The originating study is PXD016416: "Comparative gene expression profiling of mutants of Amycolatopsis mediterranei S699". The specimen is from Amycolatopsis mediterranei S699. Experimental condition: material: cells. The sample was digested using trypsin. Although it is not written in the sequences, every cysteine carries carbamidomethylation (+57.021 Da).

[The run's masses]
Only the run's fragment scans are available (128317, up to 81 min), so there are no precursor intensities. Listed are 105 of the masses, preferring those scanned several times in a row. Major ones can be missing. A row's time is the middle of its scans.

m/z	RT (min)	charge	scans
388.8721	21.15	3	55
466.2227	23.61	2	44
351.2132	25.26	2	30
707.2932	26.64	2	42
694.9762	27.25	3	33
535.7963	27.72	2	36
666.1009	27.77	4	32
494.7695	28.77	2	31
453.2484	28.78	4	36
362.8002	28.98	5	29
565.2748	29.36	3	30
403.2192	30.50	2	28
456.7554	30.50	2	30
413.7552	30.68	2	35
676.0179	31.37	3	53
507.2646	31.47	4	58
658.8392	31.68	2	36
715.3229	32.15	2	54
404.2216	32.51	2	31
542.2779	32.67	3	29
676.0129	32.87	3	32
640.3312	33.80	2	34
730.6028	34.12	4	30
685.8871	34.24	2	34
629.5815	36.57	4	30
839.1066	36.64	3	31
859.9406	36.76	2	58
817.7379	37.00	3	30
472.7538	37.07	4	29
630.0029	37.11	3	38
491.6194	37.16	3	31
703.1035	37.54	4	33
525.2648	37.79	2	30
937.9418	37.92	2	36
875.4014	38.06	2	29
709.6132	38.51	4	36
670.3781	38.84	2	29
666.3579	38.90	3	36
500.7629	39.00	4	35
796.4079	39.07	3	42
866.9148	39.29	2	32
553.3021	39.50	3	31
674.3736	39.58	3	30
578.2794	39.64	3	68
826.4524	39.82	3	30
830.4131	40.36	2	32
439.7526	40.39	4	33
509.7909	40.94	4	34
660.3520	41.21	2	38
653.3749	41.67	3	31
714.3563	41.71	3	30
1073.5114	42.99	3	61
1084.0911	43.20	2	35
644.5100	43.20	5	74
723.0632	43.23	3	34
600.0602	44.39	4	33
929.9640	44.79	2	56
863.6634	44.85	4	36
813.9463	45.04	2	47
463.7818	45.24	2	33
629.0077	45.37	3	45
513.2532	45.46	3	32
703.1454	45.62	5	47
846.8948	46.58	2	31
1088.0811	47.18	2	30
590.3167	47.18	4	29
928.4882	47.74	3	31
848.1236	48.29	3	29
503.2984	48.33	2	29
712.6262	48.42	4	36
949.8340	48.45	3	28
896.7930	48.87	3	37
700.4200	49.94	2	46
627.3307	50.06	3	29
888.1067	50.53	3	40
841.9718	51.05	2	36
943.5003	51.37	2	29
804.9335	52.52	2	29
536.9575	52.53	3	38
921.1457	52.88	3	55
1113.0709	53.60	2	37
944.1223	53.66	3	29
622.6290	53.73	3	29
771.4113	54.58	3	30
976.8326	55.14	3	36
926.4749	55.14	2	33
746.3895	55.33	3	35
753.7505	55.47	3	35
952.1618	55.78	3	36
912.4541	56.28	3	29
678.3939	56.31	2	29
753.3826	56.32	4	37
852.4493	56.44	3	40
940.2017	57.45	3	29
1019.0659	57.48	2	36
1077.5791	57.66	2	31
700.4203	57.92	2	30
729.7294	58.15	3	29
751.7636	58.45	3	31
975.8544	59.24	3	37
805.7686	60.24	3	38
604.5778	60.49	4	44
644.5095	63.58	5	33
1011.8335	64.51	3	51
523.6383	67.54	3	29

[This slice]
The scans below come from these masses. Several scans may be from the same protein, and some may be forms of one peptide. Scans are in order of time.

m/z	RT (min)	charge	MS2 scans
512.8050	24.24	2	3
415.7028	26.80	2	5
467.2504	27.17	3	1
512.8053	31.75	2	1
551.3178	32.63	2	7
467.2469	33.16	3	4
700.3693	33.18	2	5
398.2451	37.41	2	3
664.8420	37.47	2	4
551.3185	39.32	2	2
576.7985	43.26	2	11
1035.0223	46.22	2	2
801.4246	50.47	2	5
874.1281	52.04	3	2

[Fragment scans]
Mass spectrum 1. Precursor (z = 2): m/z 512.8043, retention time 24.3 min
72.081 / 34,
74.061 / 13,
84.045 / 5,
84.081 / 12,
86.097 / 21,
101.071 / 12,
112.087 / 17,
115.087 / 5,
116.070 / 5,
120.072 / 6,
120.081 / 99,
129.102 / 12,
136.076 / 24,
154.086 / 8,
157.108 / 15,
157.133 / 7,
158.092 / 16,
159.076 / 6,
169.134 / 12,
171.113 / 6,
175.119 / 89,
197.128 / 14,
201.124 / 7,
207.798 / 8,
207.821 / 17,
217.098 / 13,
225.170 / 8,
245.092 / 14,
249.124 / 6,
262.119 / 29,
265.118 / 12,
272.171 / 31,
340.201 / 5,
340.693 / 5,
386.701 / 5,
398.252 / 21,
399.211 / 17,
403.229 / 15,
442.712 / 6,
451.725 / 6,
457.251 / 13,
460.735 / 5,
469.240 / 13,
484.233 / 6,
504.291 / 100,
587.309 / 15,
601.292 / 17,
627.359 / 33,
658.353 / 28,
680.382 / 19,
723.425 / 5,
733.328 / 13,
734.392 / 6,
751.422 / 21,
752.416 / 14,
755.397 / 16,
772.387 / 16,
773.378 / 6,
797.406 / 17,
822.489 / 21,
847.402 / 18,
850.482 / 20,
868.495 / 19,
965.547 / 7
Possible identities: {"RLQPGQAVR": "98%"}
From: Molybdopterin molybdenumtransferase (RAM_42680, A0A9R0P629)
Peak assignments:
- y1, 175.119
- y6, 627.359
- y8, 868.495
- b3, 398.252
- b6, 680.382
- b6(2+), 340.693
- b7, 751.422
- b8, 850.482
- y1-18, 157.108
- y1-17, 158.092
- b7-17, 734.392
- a7, 723.425
- a8, 822.489
- parent-17(2+), 504.291
- immonium V, 72.081
- immonium Q-17, 84.045
- immonium L/I, 86.097
- immonium Q, 101.071
- immonium R-17, 112.087

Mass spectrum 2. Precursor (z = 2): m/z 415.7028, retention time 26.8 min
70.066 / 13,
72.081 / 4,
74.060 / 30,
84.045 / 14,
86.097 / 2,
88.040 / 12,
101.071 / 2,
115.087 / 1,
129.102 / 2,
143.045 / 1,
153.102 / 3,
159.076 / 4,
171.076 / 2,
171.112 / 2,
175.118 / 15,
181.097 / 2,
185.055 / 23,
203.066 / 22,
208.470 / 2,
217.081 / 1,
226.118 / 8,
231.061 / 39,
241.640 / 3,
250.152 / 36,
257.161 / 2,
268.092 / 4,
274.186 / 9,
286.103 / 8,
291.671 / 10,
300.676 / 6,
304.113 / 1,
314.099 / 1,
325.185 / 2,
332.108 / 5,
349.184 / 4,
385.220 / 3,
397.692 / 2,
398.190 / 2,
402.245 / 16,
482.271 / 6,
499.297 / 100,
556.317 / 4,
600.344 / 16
Possible identities: {"DDTPQVR": "99%"}
From: Large ribosomal subunit protein uL30 (rpmD, A0A9R0NRF3)
Peak assignments:
- y1, 175.118
- y2, 274.186
- y3, 402.245
- y4, 499.297
- y4(2+), 250.152
- y5, 600.344
- y5(2+), 300.676
- b2, 231.061
- b3, 332.108
- y2-17, 257.161
- y3-17, 385.220
- y4-17, 482.271
- y4-17(2+), 241.640
- y5-18(2+), 291.671
- y6-18(2+), 349.184
- b3-18, 314.099
- a1, 88.040
- a2, 203.066
- a3, 304.113
- internal-DT, 217.081
- internal-PQ, 226.118
- internal-PQV, 325.185
- immonium P, 70.066
- immonium V, 72.081
- immonium T, 74.060
- immonium Q-17, 84.045
- immonium Q, 101.071

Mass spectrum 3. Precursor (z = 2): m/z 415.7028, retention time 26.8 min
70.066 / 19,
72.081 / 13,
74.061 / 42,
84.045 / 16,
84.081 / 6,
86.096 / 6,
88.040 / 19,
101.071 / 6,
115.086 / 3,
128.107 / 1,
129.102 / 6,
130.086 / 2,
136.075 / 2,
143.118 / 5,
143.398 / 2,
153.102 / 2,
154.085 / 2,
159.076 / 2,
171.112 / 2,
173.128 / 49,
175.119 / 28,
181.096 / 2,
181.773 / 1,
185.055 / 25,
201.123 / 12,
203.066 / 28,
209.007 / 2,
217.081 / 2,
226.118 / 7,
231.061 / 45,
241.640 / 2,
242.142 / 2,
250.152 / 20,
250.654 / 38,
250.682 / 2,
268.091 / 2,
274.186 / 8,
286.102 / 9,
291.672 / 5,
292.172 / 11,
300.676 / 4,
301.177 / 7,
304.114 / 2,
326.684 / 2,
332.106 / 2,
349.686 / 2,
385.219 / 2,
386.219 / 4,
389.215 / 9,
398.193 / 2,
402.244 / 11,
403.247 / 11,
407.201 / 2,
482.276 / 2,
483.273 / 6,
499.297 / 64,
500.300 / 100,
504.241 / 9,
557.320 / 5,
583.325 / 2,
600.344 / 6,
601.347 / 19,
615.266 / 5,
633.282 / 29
Same precursor as scan 2 and at about the same time. The peaks in common include scan 2's b3, y1, y2, y3, y4, y4(2+), y5 and y5(2+).
Possible identities: {"DDTPQVR": "99%"}
From: Large ribosomal subunit protein uL30 (rpmD, A0A9R0NRF3)
Peak assignments:
- y1, 175.119
- y2, 274.186
- y3, 402.244
- y4, 499.297
- y4(2+), 250.152
- y5, 600.344
- y5(2+), 300.676
- b2, 231.061
- b3, 332.106
- y3-17, 385.219
- y4-17(2+), 241.640
- y5-18(2+), 291.672
- a1, 88.040
- a2, 203.066
- a3, 304.114
- immonium P, 70.066
- immonium V, 72.081
- immonium T, 74.061
- immonium Q-17, 84.045
- immonium Q, 101.071

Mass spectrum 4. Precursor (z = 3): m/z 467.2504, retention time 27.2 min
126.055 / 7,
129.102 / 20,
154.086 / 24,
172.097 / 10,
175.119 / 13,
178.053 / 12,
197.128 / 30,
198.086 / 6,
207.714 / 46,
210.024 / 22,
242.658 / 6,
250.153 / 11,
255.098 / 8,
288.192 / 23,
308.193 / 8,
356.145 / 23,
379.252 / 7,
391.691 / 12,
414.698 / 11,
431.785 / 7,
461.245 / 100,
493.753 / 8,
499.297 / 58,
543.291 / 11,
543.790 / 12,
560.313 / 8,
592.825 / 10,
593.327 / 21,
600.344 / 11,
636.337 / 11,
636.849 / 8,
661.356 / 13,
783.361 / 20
Compared with scan 2, the neutral mass is about 569.34 Da heavier. Recurring here: scan 2's y1, y4, y4(2+) and y5.
Possible identities: {"QSVVRDDTPQVR": "99%"}
From: Large ribosomal subunit protein uL30 (rpmD, A0A9R0NRF3)
Peak assignments:
- y1, 175.119
- y4, 499.297
- y4(2+), 250.153
- y5, 600.344
- y8(2+), 493.753
- y9(2+), 543.291
- y10(2+), 592.825
- y11(2+), 636.337
- b2-18, 198.086
- b7-17, 783.361
- b7-18(2+), 391.691
- parent-18(3+), 461.245
- y9(2+) iso1, 543.790

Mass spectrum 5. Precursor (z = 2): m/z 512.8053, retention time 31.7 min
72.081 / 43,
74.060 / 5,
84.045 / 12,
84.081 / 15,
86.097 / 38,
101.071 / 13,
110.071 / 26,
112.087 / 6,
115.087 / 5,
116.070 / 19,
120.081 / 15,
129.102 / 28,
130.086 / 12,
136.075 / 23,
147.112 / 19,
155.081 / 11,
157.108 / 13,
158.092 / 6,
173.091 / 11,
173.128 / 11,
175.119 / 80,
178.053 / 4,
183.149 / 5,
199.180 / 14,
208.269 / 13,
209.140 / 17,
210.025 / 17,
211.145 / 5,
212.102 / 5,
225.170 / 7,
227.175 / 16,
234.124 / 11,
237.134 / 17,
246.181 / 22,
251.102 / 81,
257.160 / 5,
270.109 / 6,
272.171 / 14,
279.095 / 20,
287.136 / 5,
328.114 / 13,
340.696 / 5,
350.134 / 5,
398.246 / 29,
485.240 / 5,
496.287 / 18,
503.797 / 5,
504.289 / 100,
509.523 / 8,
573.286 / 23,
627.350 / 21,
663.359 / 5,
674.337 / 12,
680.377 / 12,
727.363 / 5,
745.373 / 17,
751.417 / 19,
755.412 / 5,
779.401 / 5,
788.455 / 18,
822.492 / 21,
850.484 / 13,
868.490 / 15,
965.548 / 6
The same precursor as scan 1, but 7 min later. The peaks in common include that scan's b3, b6, b6(2+), b7, b8, y1, y6 and y8.
Possible identities: {"RLQPGQAVR": "99%"}
From: Molybdopterin molybdenumtransferase (RAM_42680, A0A9R0P629)
Peak assignments:
- y1, 175.119
- y6, 627.350
- y7, 755.412
- y8, 868.490
- b3, 398.246
- b6, 680.377
- b6(2+), 340.696
- b7, 751.417
- b8, 850.484
- y1-18, 157.108
- y1-17, 158.092
- y2-17, 257.160
- b6-17, 663.359
- a8, 822.492
- parent-18(2+), 503.797
- parent-17(2+), 504.289
- immonium V, 72.081
- immonium Q-17, 84.045
- immonium L/I, 86.097
- immonium Q, 101.071
- immonium R-17, 112.087

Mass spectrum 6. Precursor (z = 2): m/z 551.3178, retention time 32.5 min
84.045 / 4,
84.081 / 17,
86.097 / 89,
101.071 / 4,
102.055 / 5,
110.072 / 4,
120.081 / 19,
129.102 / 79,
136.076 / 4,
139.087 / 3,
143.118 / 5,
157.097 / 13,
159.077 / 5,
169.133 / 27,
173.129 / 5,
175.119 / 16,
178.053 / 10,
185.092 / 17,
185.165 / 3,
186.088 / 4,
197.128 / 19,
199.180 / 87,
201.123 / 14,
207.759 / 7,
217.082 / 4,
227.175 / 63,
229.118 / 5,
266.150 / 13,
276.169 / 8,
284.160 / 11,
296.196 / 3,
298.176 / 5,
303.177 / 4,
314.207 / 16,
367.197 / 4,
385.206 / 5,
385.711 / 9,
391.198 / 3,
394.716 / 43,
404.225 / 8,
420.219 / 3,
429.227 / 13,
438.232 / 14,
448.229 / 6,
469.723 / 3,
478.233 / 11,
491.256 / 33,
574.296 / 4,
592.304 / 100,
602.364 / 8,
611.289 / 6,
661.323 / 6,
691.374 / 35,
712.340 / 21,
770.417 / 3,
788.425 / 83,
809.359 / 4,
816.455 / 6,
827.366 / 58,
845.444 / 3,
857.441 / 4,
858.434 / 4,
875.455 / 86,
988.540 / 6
Possible identities: {"LLSPVTSTAGR": "99%"}
From: Molybdopterin molybdenumtransferase (RAM_42680, A0A9R0P629)
Peak assignments:
- y1, 175.119
- y3, 303.177
- y4, 404.225
- y5, 491.256
- y6, 592.304
- y7, 691.374
- y8, 788.425
- y8(2+), 394.716
- y9, 875.455
- y9(2+), 438.232
- y10, 988.540
- b2, 227.175
- b3, 314.207
- y6-18, 574.296
- y8-18, 770.417
- y8-18(2+), 385.711
- y9-18, 857.441
- y9-17, 858.434
- y9-18(2+), 429.227
- b3-18, 296.196
- a2, 199.180
- internal-SP-28, 157.097
- internal-PV-28, 169.133
- internal-LS-28, 173.129
- internal-SP, 185.092
- internal-PV, 197.128
- internal-LS, 201.123
- internal-SPV-18, 266.150
- internal-SPV, 284.160
- internal-LSP, 298.176
- internal-SPVT, 385.206
- immonium L/I, 86.097
Probably co-isolated: FKDTYWSR, 2+, precursor 551.77. Ions: b2 276.169, b3 391.198, y3 448.229, y4 611.289, y5 712.340, y6 827.366

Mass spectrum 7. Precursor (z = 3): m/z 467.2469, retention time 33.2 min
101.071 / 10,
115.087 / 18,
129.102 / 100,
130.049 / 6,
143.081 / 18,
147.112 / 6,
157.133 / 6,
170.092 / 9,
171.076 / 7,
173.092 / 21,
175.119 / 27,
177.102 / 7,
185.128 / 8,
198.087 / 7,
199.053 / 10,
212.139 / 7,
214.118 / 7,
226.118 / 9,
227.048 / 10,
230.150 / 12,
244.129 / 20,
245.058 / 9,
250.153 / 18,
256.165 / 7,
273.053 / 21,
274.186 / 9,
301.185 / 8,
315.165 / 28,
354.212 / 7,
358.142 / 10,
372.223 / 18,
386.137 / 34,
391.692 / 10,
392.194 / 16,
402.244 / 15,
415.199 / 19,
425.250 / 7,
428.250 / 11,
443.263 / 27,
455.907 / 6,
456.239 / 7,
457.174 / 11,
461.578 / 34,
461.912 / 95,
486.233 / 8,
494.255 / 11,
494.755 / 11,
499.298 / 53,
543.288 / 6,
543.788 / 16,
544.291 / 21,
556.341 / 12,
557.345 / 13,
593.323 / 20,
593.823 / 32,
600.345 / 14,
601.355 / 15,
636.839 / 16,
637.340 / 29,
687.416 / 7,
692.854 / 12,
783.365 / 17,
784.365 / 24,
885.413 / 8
The same precursor as scan 4, but 6 min later. Recurring here: that scan's y1, y4, y4(2+), y5 and y9(2+).
Possible identities: {"QSVVRDDTPQVR": "99%"}
From: Large ribosomal subunit protein uL30 (rpmD, A0A9R0NRF3)
Peak assignments:
- y1, 175.119
- y2, 274.186
- y3, 402.244
- y4, 499.298
- y4(2+), 250.153
- y5, 600.345
- y9(2+), 543.288
- b3, 315.165
- b2-18, 198.087
- b7-17, 783.365
- b7-18(2+), 391.692
- a1, 101.071
- internal-VRDD, 486.233

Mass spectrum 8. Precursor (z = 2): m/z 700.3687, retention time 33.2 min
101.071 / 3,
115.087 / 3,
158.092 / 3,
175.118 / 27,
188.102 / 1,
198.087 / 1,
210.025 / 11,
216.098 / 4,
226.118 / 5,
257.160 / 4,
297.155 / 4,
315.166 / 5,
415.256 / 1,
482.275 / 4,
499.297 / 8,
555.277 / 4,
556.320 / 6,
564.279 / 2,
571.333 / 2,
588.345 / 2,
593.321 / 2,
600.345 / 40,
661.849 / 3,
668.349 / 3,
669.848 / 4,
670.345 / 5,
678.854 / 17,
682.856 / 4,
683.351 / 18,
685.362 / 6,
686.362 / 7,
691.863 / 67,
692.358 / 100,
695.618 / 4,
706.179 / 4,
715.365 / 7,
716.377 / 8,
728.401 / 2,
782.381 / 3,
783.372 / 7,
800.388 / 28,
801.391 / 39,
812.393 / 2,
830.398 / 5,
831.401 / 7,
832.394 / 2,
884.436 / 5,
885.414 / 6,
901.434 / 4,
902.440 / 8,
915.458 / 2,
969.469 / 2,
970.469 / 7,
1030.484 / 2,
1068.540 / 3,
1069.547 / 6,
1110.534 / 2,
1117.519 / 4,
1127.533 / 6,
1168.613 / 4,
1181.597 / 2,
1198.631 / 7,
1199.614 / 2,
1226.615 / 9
Same neutral mass as scan 7, in a different charge state and at about the same time. Recurring here: that scan's b3, y1, y4 and y5.
Possible identities: {"QSVVRDDTPQVR": "99%"}
From: Large ribosomal subunit protein uL30 (rpmD, A0A9R0NRF3)
Peak assignments:
- y1, 175.118
- y4, 499.297
- y5, 600.345
- y6, 715.365
- y7, 830.398
- b2, 216.098
- b3, 315.166
- b6, 685.362
- b7, 800.388
- b8, 901.434
- y1-17, 158.092
- y2-17, 257.160
- y4-17, 482.275
- y7-18, 812.393
- y8-17, 969.469
- y9-17, 1068.540
- b2-18, 198.087
- b3-18, 297.155
- b7-18, 782.381
- a1, 101.071
- a2, 188.102
- internal-PQ, 226.118

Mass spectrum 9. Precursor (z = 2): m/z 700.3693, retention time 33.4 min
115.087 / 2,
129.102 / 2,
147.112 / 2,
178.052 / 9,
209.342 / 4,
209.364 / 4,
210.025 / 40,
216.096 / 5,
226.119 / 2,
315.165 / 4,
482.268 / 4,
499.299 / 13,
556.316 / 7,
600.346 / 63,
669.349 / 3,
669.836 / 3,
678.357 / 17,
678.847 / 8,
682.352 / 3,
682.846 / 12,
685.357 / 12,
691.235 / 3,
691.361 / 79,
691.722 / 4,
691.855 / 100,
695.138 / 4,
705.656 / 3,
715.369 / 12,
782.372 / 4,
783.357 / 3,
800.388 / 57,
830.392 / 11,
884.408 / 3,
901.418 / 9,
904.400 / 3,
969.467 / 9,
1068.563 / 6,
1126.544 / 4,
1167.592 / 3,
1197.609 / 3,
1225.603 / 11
The same precursor as scan 8 and at about the same time. Recurring here: that scan's b3, b6, b7, b8, y4, y5, y6 and y7.
Possible identities: {"QSVVRDDTPQVR": "99%"}
From: Large ribosomal subunit protein uL30 (rpmD, A0A9R0NRF3)
Peak assignments:
- y4, 499.299
- y5, 600.346
- y6, 715.369
- y7, 830.392
- b2, 216.096
- b3, 315.165
- b6, 685.357
- b7, 800.388
- b8, 901.418
- b10, 1126.544
- b11, 1225.603
- y4-17, 482.268
- y8-17, 969.467
- y10-17, 1167.592
- b7-18, 782.372
- b7-17, 783.357
- b8-17, 884.408
- a11, 1197.609
- parent-18(2+), 691.361
- parent-17(2+), 691.855
- internal-PQ, 226.119

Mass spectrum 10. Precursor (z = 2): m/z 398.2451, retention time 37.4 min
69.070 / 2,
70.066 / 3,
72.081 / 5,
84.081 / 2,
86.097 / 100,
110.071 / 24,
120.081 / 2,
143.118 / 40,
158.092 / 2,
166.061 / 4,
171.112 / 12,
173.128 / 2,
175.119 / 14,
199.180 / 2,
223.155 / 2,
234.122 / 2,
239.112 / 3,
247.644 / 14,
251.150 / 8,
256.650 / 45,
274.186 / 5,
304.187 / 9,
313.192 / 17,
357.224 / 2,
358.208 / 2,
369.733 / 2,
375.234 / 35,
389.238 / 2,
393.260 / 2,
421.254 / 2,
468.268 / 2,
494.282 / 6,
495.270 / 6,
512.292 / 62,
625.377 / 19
Possible identities: {"GLIHTVR": "99%"}
From: Large ribosomal subunit protein uL30 (rpmD, A0A9R0NRF3)
Peak assignments:
- y1, 175.119
- y2, 274.186
- y3, 375.234
- y4, 512.292
- y4(2+), 256.650
- y5, 625.377
- y5(2+), 313.192
- y6(2+), 369.733
- b2, 171.112
- b4, 421.254
- y1-17, 158.092
- y3-18, 357.224
- y3-17, 358.208
- y4-18, 494.282
- y4-17, 495.270
- y4-18(2+), 247.644
- y5-18(2+), 304.187
- a2, 143.118
- a4, 393.260
- parent-18(2+), 389.238
- internal-IH-28, 223.155
- internal-HT, 239.112
- internal-IH, 251.150
- immonium V, 72.081
- immonium L/I, 86.097
- immonium H, 110.071

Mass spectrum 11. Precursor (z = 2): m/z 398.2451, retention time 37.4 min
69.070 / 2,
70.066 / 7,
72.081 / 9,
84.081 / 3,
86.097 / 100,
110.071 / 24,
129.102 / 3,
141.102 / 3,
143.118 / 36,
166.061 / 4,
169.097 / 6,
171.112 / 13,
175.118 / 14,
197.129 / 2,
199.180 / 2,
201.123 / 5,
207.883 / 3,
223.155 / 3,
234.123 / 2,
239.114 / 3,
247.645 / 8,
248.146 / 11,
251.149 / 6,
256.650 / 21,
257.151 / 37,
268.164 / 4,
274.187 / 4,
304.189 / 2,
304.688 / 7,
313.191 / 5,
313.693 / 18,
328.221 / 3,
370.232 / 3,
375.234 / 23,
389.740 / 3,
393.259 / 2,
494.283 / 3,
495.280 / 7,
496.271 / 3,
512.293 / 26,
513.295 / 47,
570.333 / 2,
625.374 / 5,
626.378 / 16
The same precursor as scan 10 and at about the same time. Shared peaks include that scan's b2, y1, y2, y3, y4, y4(2+), y5 and y5(2+).
Possible identities: {"GLIHTVR": "99%"}
From: Large ribosomal subunit protein uL30 (rpmD, A0A9R0NRF3)
Peak assignments:
- y1, 175.118
- y2, 274.187
- y3, 375.234
- y4, 512.293
- y4(2+), 256.650
- y5, 625.374
- y5(2+), 313.191
- b2, 171.112
- y4-18, 494.283
- y4-18(2+), 247.645
- y5-18(2+), 304.189
- a2, 143.118
- internal-TV, 201.123
- internal-IH-28, 223.155
- internal-HT, 239.114
- internal-IH, 251.149
- immonium V, 72.081
- immonium L/I, 86.097
- immonium H, 110.071

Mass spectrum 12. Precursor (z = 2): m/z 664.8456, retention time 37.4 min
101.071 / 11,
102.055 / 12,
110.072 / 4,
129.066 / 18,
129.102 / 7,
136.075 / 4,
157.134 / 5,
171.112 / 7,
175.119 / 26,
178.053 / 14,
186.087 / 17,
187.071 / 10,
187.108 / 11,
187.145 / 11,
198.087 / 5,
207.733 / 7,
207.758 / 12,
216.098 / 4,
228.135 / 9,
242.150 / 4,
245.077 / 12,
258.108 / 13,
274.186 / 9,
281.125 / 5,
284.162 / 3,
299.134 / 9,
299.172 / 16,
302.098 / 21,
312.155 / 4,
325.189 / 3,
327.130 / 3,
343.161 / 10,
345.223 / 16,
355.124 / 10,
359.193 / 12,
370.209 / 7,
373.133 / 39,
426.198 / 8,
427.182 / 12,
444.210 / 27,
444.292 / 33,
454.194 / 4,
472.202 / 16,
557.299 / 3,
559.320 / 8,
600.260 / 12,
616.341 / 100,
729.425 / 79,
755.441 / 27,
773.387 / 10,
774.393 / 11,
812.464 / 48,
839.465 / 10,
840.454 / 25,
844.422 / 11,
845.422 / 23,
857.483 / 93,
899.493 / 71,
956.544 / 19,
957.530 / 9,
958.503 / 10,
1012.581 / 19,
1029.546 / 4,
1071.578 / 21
Possible identities: {"AGEDVQIGDVAVR": "99%"}
From: Molybdopterin molybdenumtransferase (RAM_42680, A0A9R0P629)
Peak assignments:
- y1, 175.119
- y2, 274.186
- y3, 345.223
- y4, 444.292
- y5, 559.320
- y6, 616.341
- y7, 729.425
- y8, 857.483
- y9, 956.544
- y10, 1071.578
- b2, 129.066
- b3, 258.108
- b4, 373.133
- b5, 472.202
- b6, 600.260
- y8-18, 839.465
- y8-17, 840.454
- b4-18, 355.124
- b5-18, 454.194
- a2, 101.071
- a5, 444.210
- internal-IG, 171.112
- internal-GE, 187.071
- internal-VQ, 228.135
- internal-QI, 242.150
- internal-ED, 245.077
- internal-GED, 302.098
- internal-DVQ, 343.161
- immonium E, 102.055
Probably co-isolated: ANLAIAGGNLDAAR, 2+, precursor 663.86. Ions: b2 186.087, b3 299.172, b4 370.209, y8 773.387, y9 844.422

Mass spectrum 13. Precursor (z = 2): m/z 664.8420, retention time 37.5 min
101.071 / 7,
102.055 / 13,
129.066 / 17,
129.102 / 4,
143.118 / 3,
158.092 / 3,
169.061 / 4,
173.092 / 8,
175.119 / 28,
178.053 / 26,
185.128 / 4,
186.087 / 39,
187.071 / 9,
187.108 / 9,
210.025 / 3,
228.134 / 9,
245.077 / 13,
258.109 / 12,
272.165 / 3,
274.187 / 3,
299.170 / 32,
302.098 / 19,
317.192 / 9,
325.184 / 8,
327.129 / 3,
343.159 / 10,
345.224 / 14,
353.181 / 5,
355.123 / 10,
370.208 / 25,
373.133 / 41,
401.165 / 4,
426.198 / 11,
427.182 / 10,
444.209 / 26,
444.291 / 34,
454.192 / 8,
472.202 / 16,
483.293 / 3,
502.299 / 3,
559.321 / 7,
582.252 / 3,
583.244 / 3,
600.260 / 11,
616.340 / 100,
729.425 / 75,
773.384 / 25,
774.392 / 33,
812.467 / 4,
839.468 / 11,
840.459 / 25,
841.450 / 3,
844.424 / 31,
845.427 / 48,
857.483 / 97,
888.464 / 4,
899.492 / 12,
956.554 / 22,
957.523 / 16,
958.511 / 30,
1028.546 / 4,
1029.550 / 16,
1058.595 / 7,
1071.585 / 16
The same precursor as scan 12 and at about the same time. The peaks in common include that scan's y3, y4, y5, y6, y7, y8, y9 and y10.
Possible identities: {"AGEDVQIGDVAVR": "99%"}
From: Molybdopterin molybdenumtransferase (RAM_42680, A0A9R0P629)
Peak assignments:
- y1, 175.119
- y2, 274.187
- y3, 345.224
- y4, 444.291
- y5, 559.321
- y6, 616.340
- y7, 729.425
- y8, 857.483
- y9, 956.554
- y10, 1071.585
- b2, 129.066
- b3, 258.109
- b4, 373.133
- b5, 472.202
- b6, 600.260
- y1-17, 158.092
- y8-18, 839.468
- y8-17, 840.459
- b4-18, 355.123
- b5-18, 454.192
- b6-18, 582.252
- b6-17, 583.244
- a2, 101.071
- a5, 444.209
- internal-GE-18, 169.061
- internal-GE, 187.071
- internal-VQ, 228.134
- internal-ED, 245.077
- internal-GED, 302.098
- internal-DVQ, 343.159
- internal-GEDV, 401.165
- immonium E, 102.055
Probably co-isolated: ANLAIAGGNLDAAR, 2+, precursor 663.86. Ions: b2 186.087, b3 299.170, y3 317.192, b4 370.208, b5 483.293, y8 773.384, y9 844.424, y11 1028.546

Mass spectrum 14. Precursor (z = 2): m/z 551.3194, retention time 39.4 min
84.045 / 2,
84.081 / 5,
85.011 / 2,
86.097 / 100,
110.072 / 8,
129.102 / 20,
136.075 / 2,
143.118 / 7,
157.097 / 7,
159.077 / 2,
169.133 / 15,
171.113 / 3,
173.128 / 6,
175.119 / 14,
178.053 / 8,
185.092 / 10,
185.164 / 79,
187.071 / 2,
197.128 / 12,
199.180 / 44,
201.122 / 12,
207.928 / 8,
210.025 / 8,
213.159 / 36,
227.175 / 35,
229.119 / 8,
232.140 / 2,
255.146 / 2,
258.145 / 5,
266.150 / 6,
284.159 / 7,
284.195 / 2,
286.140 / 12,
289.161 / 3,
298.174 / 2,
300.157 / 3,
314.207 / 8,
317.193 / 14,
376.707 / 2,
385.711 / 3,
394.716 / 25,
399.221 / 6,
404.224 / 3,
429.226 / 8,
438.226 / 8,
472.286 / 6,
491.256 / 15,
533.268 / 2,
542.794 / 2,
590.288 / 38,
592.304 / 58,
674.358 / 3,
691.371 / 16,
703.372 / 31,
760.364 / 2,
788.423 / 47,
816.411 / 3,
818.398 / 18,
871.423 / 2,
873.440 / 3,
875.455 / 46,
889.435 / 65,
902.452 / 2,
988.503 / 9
The same precursor as scan 6, but 7 min later. The peaks in common include that scan's y1, y4, y5, y6, y7, y8, y8(2+) and y9.
Possible identities: {"LLSPVTSTAGR": "99%"}
From: Molybdopterin molybdenumtransferase (RAM_42680, A0A9R0P629)
Peak assignments:
- y1, 175.119
- y2, 232.140
- y4, 404.224
- y5, 491.256
- y6, 592.304
- y7, 691.371
- y8, 788.423
- y8(2+), 394.716
- y9, 875.455
- b2, 227.175
- b3, 314.207
- y8-18(2+), 385.711
- y9-18(2+), 429.226
- a2, 199.180
- internal-SP-28, 157.097
- internal-PV-28, 169.133
- internal-LS-28, 173.128
- internal-SP, 185.092
- internal-PV, 197.128
- internal-LS, 201.122
- internal-SPV-18, 266.150
- internal-SPV, 284.159
- internal-LSP, 298.174
- immonium L/I, 86.097
Probably co-isolated: LVADLGTDAAR, 2+, precursor 551.30. Ions: b2 213.159, b3 284.195, y3 317.193, b4 399.221, y5 533.268, y6 590.288, y7 703.372, y8 818.398, y9 889.435, y10 988.503

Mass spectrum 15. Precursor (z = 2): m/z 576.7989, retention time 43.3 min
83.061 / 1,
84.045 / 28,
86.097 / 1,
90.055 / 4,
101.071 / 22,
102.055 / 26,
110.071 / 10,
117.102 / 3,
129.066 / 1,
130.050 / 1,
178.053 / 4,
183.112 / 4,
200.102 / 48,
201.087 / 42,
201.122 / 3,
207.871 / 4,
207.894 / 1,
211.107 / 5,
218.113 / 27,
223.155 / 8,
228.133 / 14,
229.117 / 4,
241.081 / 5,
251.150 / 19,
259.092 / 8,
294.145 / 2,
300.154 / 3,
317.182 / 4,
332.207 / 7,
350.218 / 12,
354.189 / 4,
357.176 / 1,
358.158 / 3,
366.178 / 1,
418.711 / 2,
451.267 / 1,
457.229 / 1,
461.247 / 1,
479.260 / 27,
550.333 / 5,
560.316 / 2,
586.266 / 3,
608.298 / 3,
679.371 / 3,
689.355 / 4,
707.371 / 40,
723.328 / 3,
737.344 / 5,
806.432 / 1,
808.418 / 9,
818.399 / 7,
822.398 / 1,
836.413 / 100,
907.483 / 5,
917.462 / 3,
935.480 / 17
Possible identities: {"HLVEVEEVQA": "99%"}
From: Large ribosomal subunit protein uL30 (rpmD, A0A9R0NRF3)
Peak assignments:
- y1, 90.055
- y2, 218.113
- y3, 317.182
- b2, 251.150
- b3, 350.218
- b4, 479.260
- b6, 707.371
- b6(2+), 354.189
- b7, 836.413
- b7(2+), 418.711
- b8, 935.480
- y2-18, 200.102
- y2-17, 201.087
- y3-17, 300.154
- b3-18, 332.207
- b4-18, 461.247
- b5-18, 560.316
- b6-18, 689.355
- b7-18, 818.399
- b8-18, 917.462
- a2, 223.155
- a4, 451.267
- a7, 808.418
- a8, 907.483
- internal-VE-28, 201.122
- internal-VE-18, 211.107
- internal-VQ, 228.133
- internal-VE, 229.117
- internal-EE-18, 241.081
- internal-EE, 259.092
- internal-EVQ, 357.176
- internal-EVE, 358.158
- internal-VEVE, 457.229
- immonium E-18, 84.045
- immonium L/I, 86.097
- immonium Q, 101.071
- immonium E, 102.055
- immonium H, 110.071

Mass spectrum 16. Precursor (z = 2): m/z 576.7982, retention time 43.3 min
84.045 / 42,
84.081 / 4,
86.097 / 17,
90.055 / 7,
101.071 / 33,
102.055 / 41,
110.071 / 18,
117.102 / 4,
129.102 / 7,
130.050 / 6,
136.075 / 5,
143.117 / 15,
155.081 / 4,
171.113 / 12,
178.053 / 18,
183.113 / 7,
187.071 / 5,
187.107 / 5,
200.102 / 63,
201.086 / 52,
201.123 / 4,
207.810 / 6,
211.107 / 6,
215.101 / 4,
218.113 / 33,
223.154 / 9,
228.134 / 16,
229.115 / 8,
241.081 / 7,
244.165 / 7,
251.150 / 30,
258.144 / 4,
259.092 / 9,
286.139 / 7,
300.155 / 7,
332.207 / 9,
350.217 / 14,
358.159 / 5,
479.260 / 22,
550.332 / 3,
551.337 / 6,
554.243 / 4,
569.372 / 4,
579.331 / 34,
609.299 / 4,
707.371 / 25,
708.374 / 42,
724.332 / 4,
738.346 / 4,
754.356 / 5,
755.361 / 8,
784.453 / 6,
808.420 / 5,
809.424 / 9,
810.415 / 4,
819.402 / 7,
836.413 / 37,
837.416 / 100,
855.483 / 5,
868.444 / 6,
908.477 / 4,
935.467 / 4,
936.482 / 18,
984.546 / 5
Same precursor as scan 15 and at about the same time. The peaks in common include scan 15's b2, b3, b4, b6, b7, y1 and y2.
Possible identities: {"HLVEVEEVQA": "99%"}
From: Large ribosomal subunit protein uL30 (rpmD, A0A9R0NRF3)
Peak assignments:
- y1, 90.055
- y2, 218.113
- b2, 251.150
- b3, 350.217
- b4, 479.260
- b6, 707.371
- b7, 836.413
- y2-18, 200.102
- y2-17, 201.086
- y3-17, 300.155
- b3-18, 332.207
- a2, 223.154
- a7, 808.420
- internal-EVE, 358.159
- immonium E-18, 84.045
- immonium L/I, 86.097
- immonium Q, 101.071
- immonium E, 102.055
- immonium H, 110.071

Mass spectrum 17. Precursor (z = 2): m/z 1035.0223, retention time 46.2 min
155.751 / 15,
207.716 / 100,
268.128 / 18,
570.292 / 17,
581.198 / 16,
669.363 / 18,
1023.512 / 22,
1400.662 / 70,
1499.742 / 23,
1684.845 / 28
Possible identities: {"TPSVGQVYDVNSYALSAAAR": "60%"}
From: Molybdopterin molybdenumtransferase (RAM_42680, A0A9R0P629), if the peptide is right
Peak assignments:
- y10, 1023.512
- y13, 1400.662
- y14, 1499.742
- y16, 1684.845
- b6, 570.292
- b7, 669.363
- b3-18, 268.128

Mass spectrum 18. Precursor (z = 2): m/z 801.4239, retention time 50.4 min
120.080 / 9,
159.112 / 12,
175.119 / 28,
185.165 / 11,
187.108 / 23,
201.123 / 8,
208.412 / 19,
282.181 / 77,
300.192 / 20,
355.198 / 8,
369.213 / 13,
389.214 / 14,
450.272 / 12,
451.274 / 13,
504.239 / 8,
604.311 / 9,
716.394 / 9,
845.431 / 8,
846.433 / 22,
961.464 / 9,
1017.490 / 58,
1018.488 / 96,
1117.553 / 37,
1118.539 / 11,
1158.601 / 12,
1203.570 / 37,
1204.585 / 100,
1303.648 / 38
Possible identities: {"VSIVSVGDELVDVDR": "99%"}
From: Molybdopterin molybdenumtransferase (RAM_42680, A0A9R0P629)
Peak assignments:
- y1, 175.119
- y3, 389.214
- y4, 504.239
- y6, 716.394
- y7, 845.431
- y9, 1017.490
- y11, 1203.570
- b2, 187.108
- b3, 300.192
- b3-18, 282.181
- a2, 159.112
- internal-SI, 201.123

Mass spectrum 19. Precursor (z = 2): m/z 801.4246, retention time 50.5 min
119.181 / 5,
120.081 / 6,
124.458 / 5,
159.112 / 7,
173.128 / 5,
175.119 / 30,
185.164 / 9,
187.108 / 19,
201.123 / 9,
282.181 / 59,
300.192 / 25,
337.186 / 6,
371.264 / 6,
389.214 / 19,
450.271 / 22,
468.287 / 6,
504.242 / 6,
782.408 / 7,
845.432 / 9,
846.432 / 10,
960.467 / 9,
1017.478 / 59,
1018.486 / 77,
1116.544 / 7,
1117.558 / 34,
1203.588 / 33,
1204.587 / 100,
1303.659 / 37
The same precursor as scan 18 and at about the same time. The peaks in common include that scan's b2, b3, y1, y3, y4, y7, y9 and y11.
Possible identities: {"VSIVSVGDELVDVDR": "99%"}
From: Molybdopterin molybdenumtransferase (RAM_42680, A0A9R0P629)
Peak assignments:
- y1, 175.119
- y3, 389.214
- y4, 504.242
- y7, 845.432
- y8, 960.467
- y9, 1017.478
- y10, 1116.544
- y11, 1203.588
- b2, 187.108
- b3, 300.192
- b3-18, 282.181
- b5-18, 468.287
- a2, 159.112
- internal-SI-28, 173.128
- internal-SI, 201.123

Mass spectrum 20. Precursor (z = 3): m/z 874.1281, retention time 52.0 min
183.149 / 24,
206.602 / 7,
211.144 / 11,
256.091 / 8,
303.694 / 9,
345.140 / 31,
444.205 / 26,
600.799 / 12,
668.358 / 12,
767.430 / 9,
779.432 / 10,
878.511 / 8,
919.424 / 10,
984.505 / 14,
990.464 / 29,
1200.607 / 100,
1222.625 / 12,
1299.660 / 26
Possible identities: {"VDTGAPLPTLADAVVPLAYTDGHQAK": "60%"}
From: Molybdopterin molybdenumtransferase (RAM_42680, A0A9R0P629), if the peptide is right
Peak assignments:
- y8, 919.424
- y9, 990.464
- y11, 1200.607
- y11(2+), 600.799
- y12, 1299.660
- b5, 444.205
- b13, 1222.625
- internal-PL-28, 183.149
- internal-PL, 211.144
- internal-DTGA, 345.140

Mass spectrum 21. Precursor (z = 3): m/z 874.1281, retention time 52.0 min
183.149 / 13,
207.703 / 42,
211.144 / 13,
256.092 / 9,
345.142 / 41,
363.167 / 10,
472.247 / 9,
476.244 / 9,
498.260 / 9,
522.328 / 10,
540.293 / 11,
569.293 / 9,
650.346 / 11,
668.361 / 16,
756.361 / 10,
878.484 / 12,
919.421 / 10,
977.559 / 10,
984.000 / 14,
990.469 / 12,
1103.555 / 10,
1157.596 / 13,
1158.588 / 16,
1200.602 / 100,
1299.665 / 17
Possible identities: {"VDTGAPLPTLADAVVPLAYTDGHQAK": "90%"}
From: Molybdopterin molybdenumtransferase (RAM_42680, A0A9R0P629)
Peak assignments:
- y5, 540.293
- y7, 756.361
- y8, 919.421
- y9, 990.469
- y10, 1103.555
- y11, 1200.602
- y12, 1299.665
- y12(2+), 650.346
- y19(2+), 984.000
- internal-PL-28, 183.149
- internal-PL, 211.144
- internal-DTGA, 345.142
- internal-PTLAD, 498.260
- internal-PLPTL, 522.328
- internal-PTLADA, 569.293

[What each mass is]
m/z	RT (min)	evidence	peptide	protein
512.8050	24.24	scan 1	RLQPGQAVR	Molybdopterin molybdenumtransferase (A0A9R0P629)
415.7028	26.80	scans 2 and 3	DDTPQVR	rpmD
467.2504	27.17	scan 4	QSVVRDDTPQVR	rpmD
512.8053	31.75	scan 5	RLQPGQAVR	Molybdopterin molybdenumtransferase (A0A9R0P629)
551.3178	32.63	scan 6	LLSPVTSTAGR	Molybdopterin molybdenumtransferase (A0A9R0P629)
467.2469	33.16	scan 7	QSVVRDDTPQVR	rpmD
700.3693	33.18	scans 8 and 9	QSVVRDDTPQVR	rpmD
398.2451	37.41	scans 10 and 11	GLIHTVR	rpmD
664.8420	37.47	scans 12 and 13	AGEDVQIGDVAVR	Molybdopterin molybdenumtransferase (A0A9R0P629)
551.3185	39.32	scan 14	LLSPVTSTAGR	Molybdopterin molybdenumtransferase (A0A9R0P629)
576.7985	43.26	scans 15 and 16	HLVEVEEVQA	rpmD
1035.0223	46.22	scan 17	TPSVGQVYDVNSYALSAAAR (uncertain)	Molybdopterin molybdenumtransferase (A0A9R0P629), if the peptide is right
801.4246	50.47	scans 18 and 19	VSIVSVGDELVDVDR	Molybdopterin molybdenumtransferase (A0A9R0P629)
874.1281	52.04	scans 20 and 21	VDTGAPLPTLADAVVPLAYTDGHQAK	Molybdopterin molybdenumtransferase (A0A9R0P629)

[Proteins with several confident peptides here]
- Scans 1, 5, 6, 12, 13, 14, 18, 19 and 21: 5 peptides of Molybdopterin molybdenumtransferase (RAM_42680, A0A9R0P629). These scans cover residues 104-138, 154-166, 195-209 and 351-361 of its 425 residues. Scans 17 and 20 may belong here too.
- Scans 2, 3, 4, 7, 8, 9, 10, 11, 15 and 16: 4 peptides of Large ribosomal subunit protein uL30 (rpmD, A0A9R0NRF3). These scans cover residues 33-61 of its 61 residues.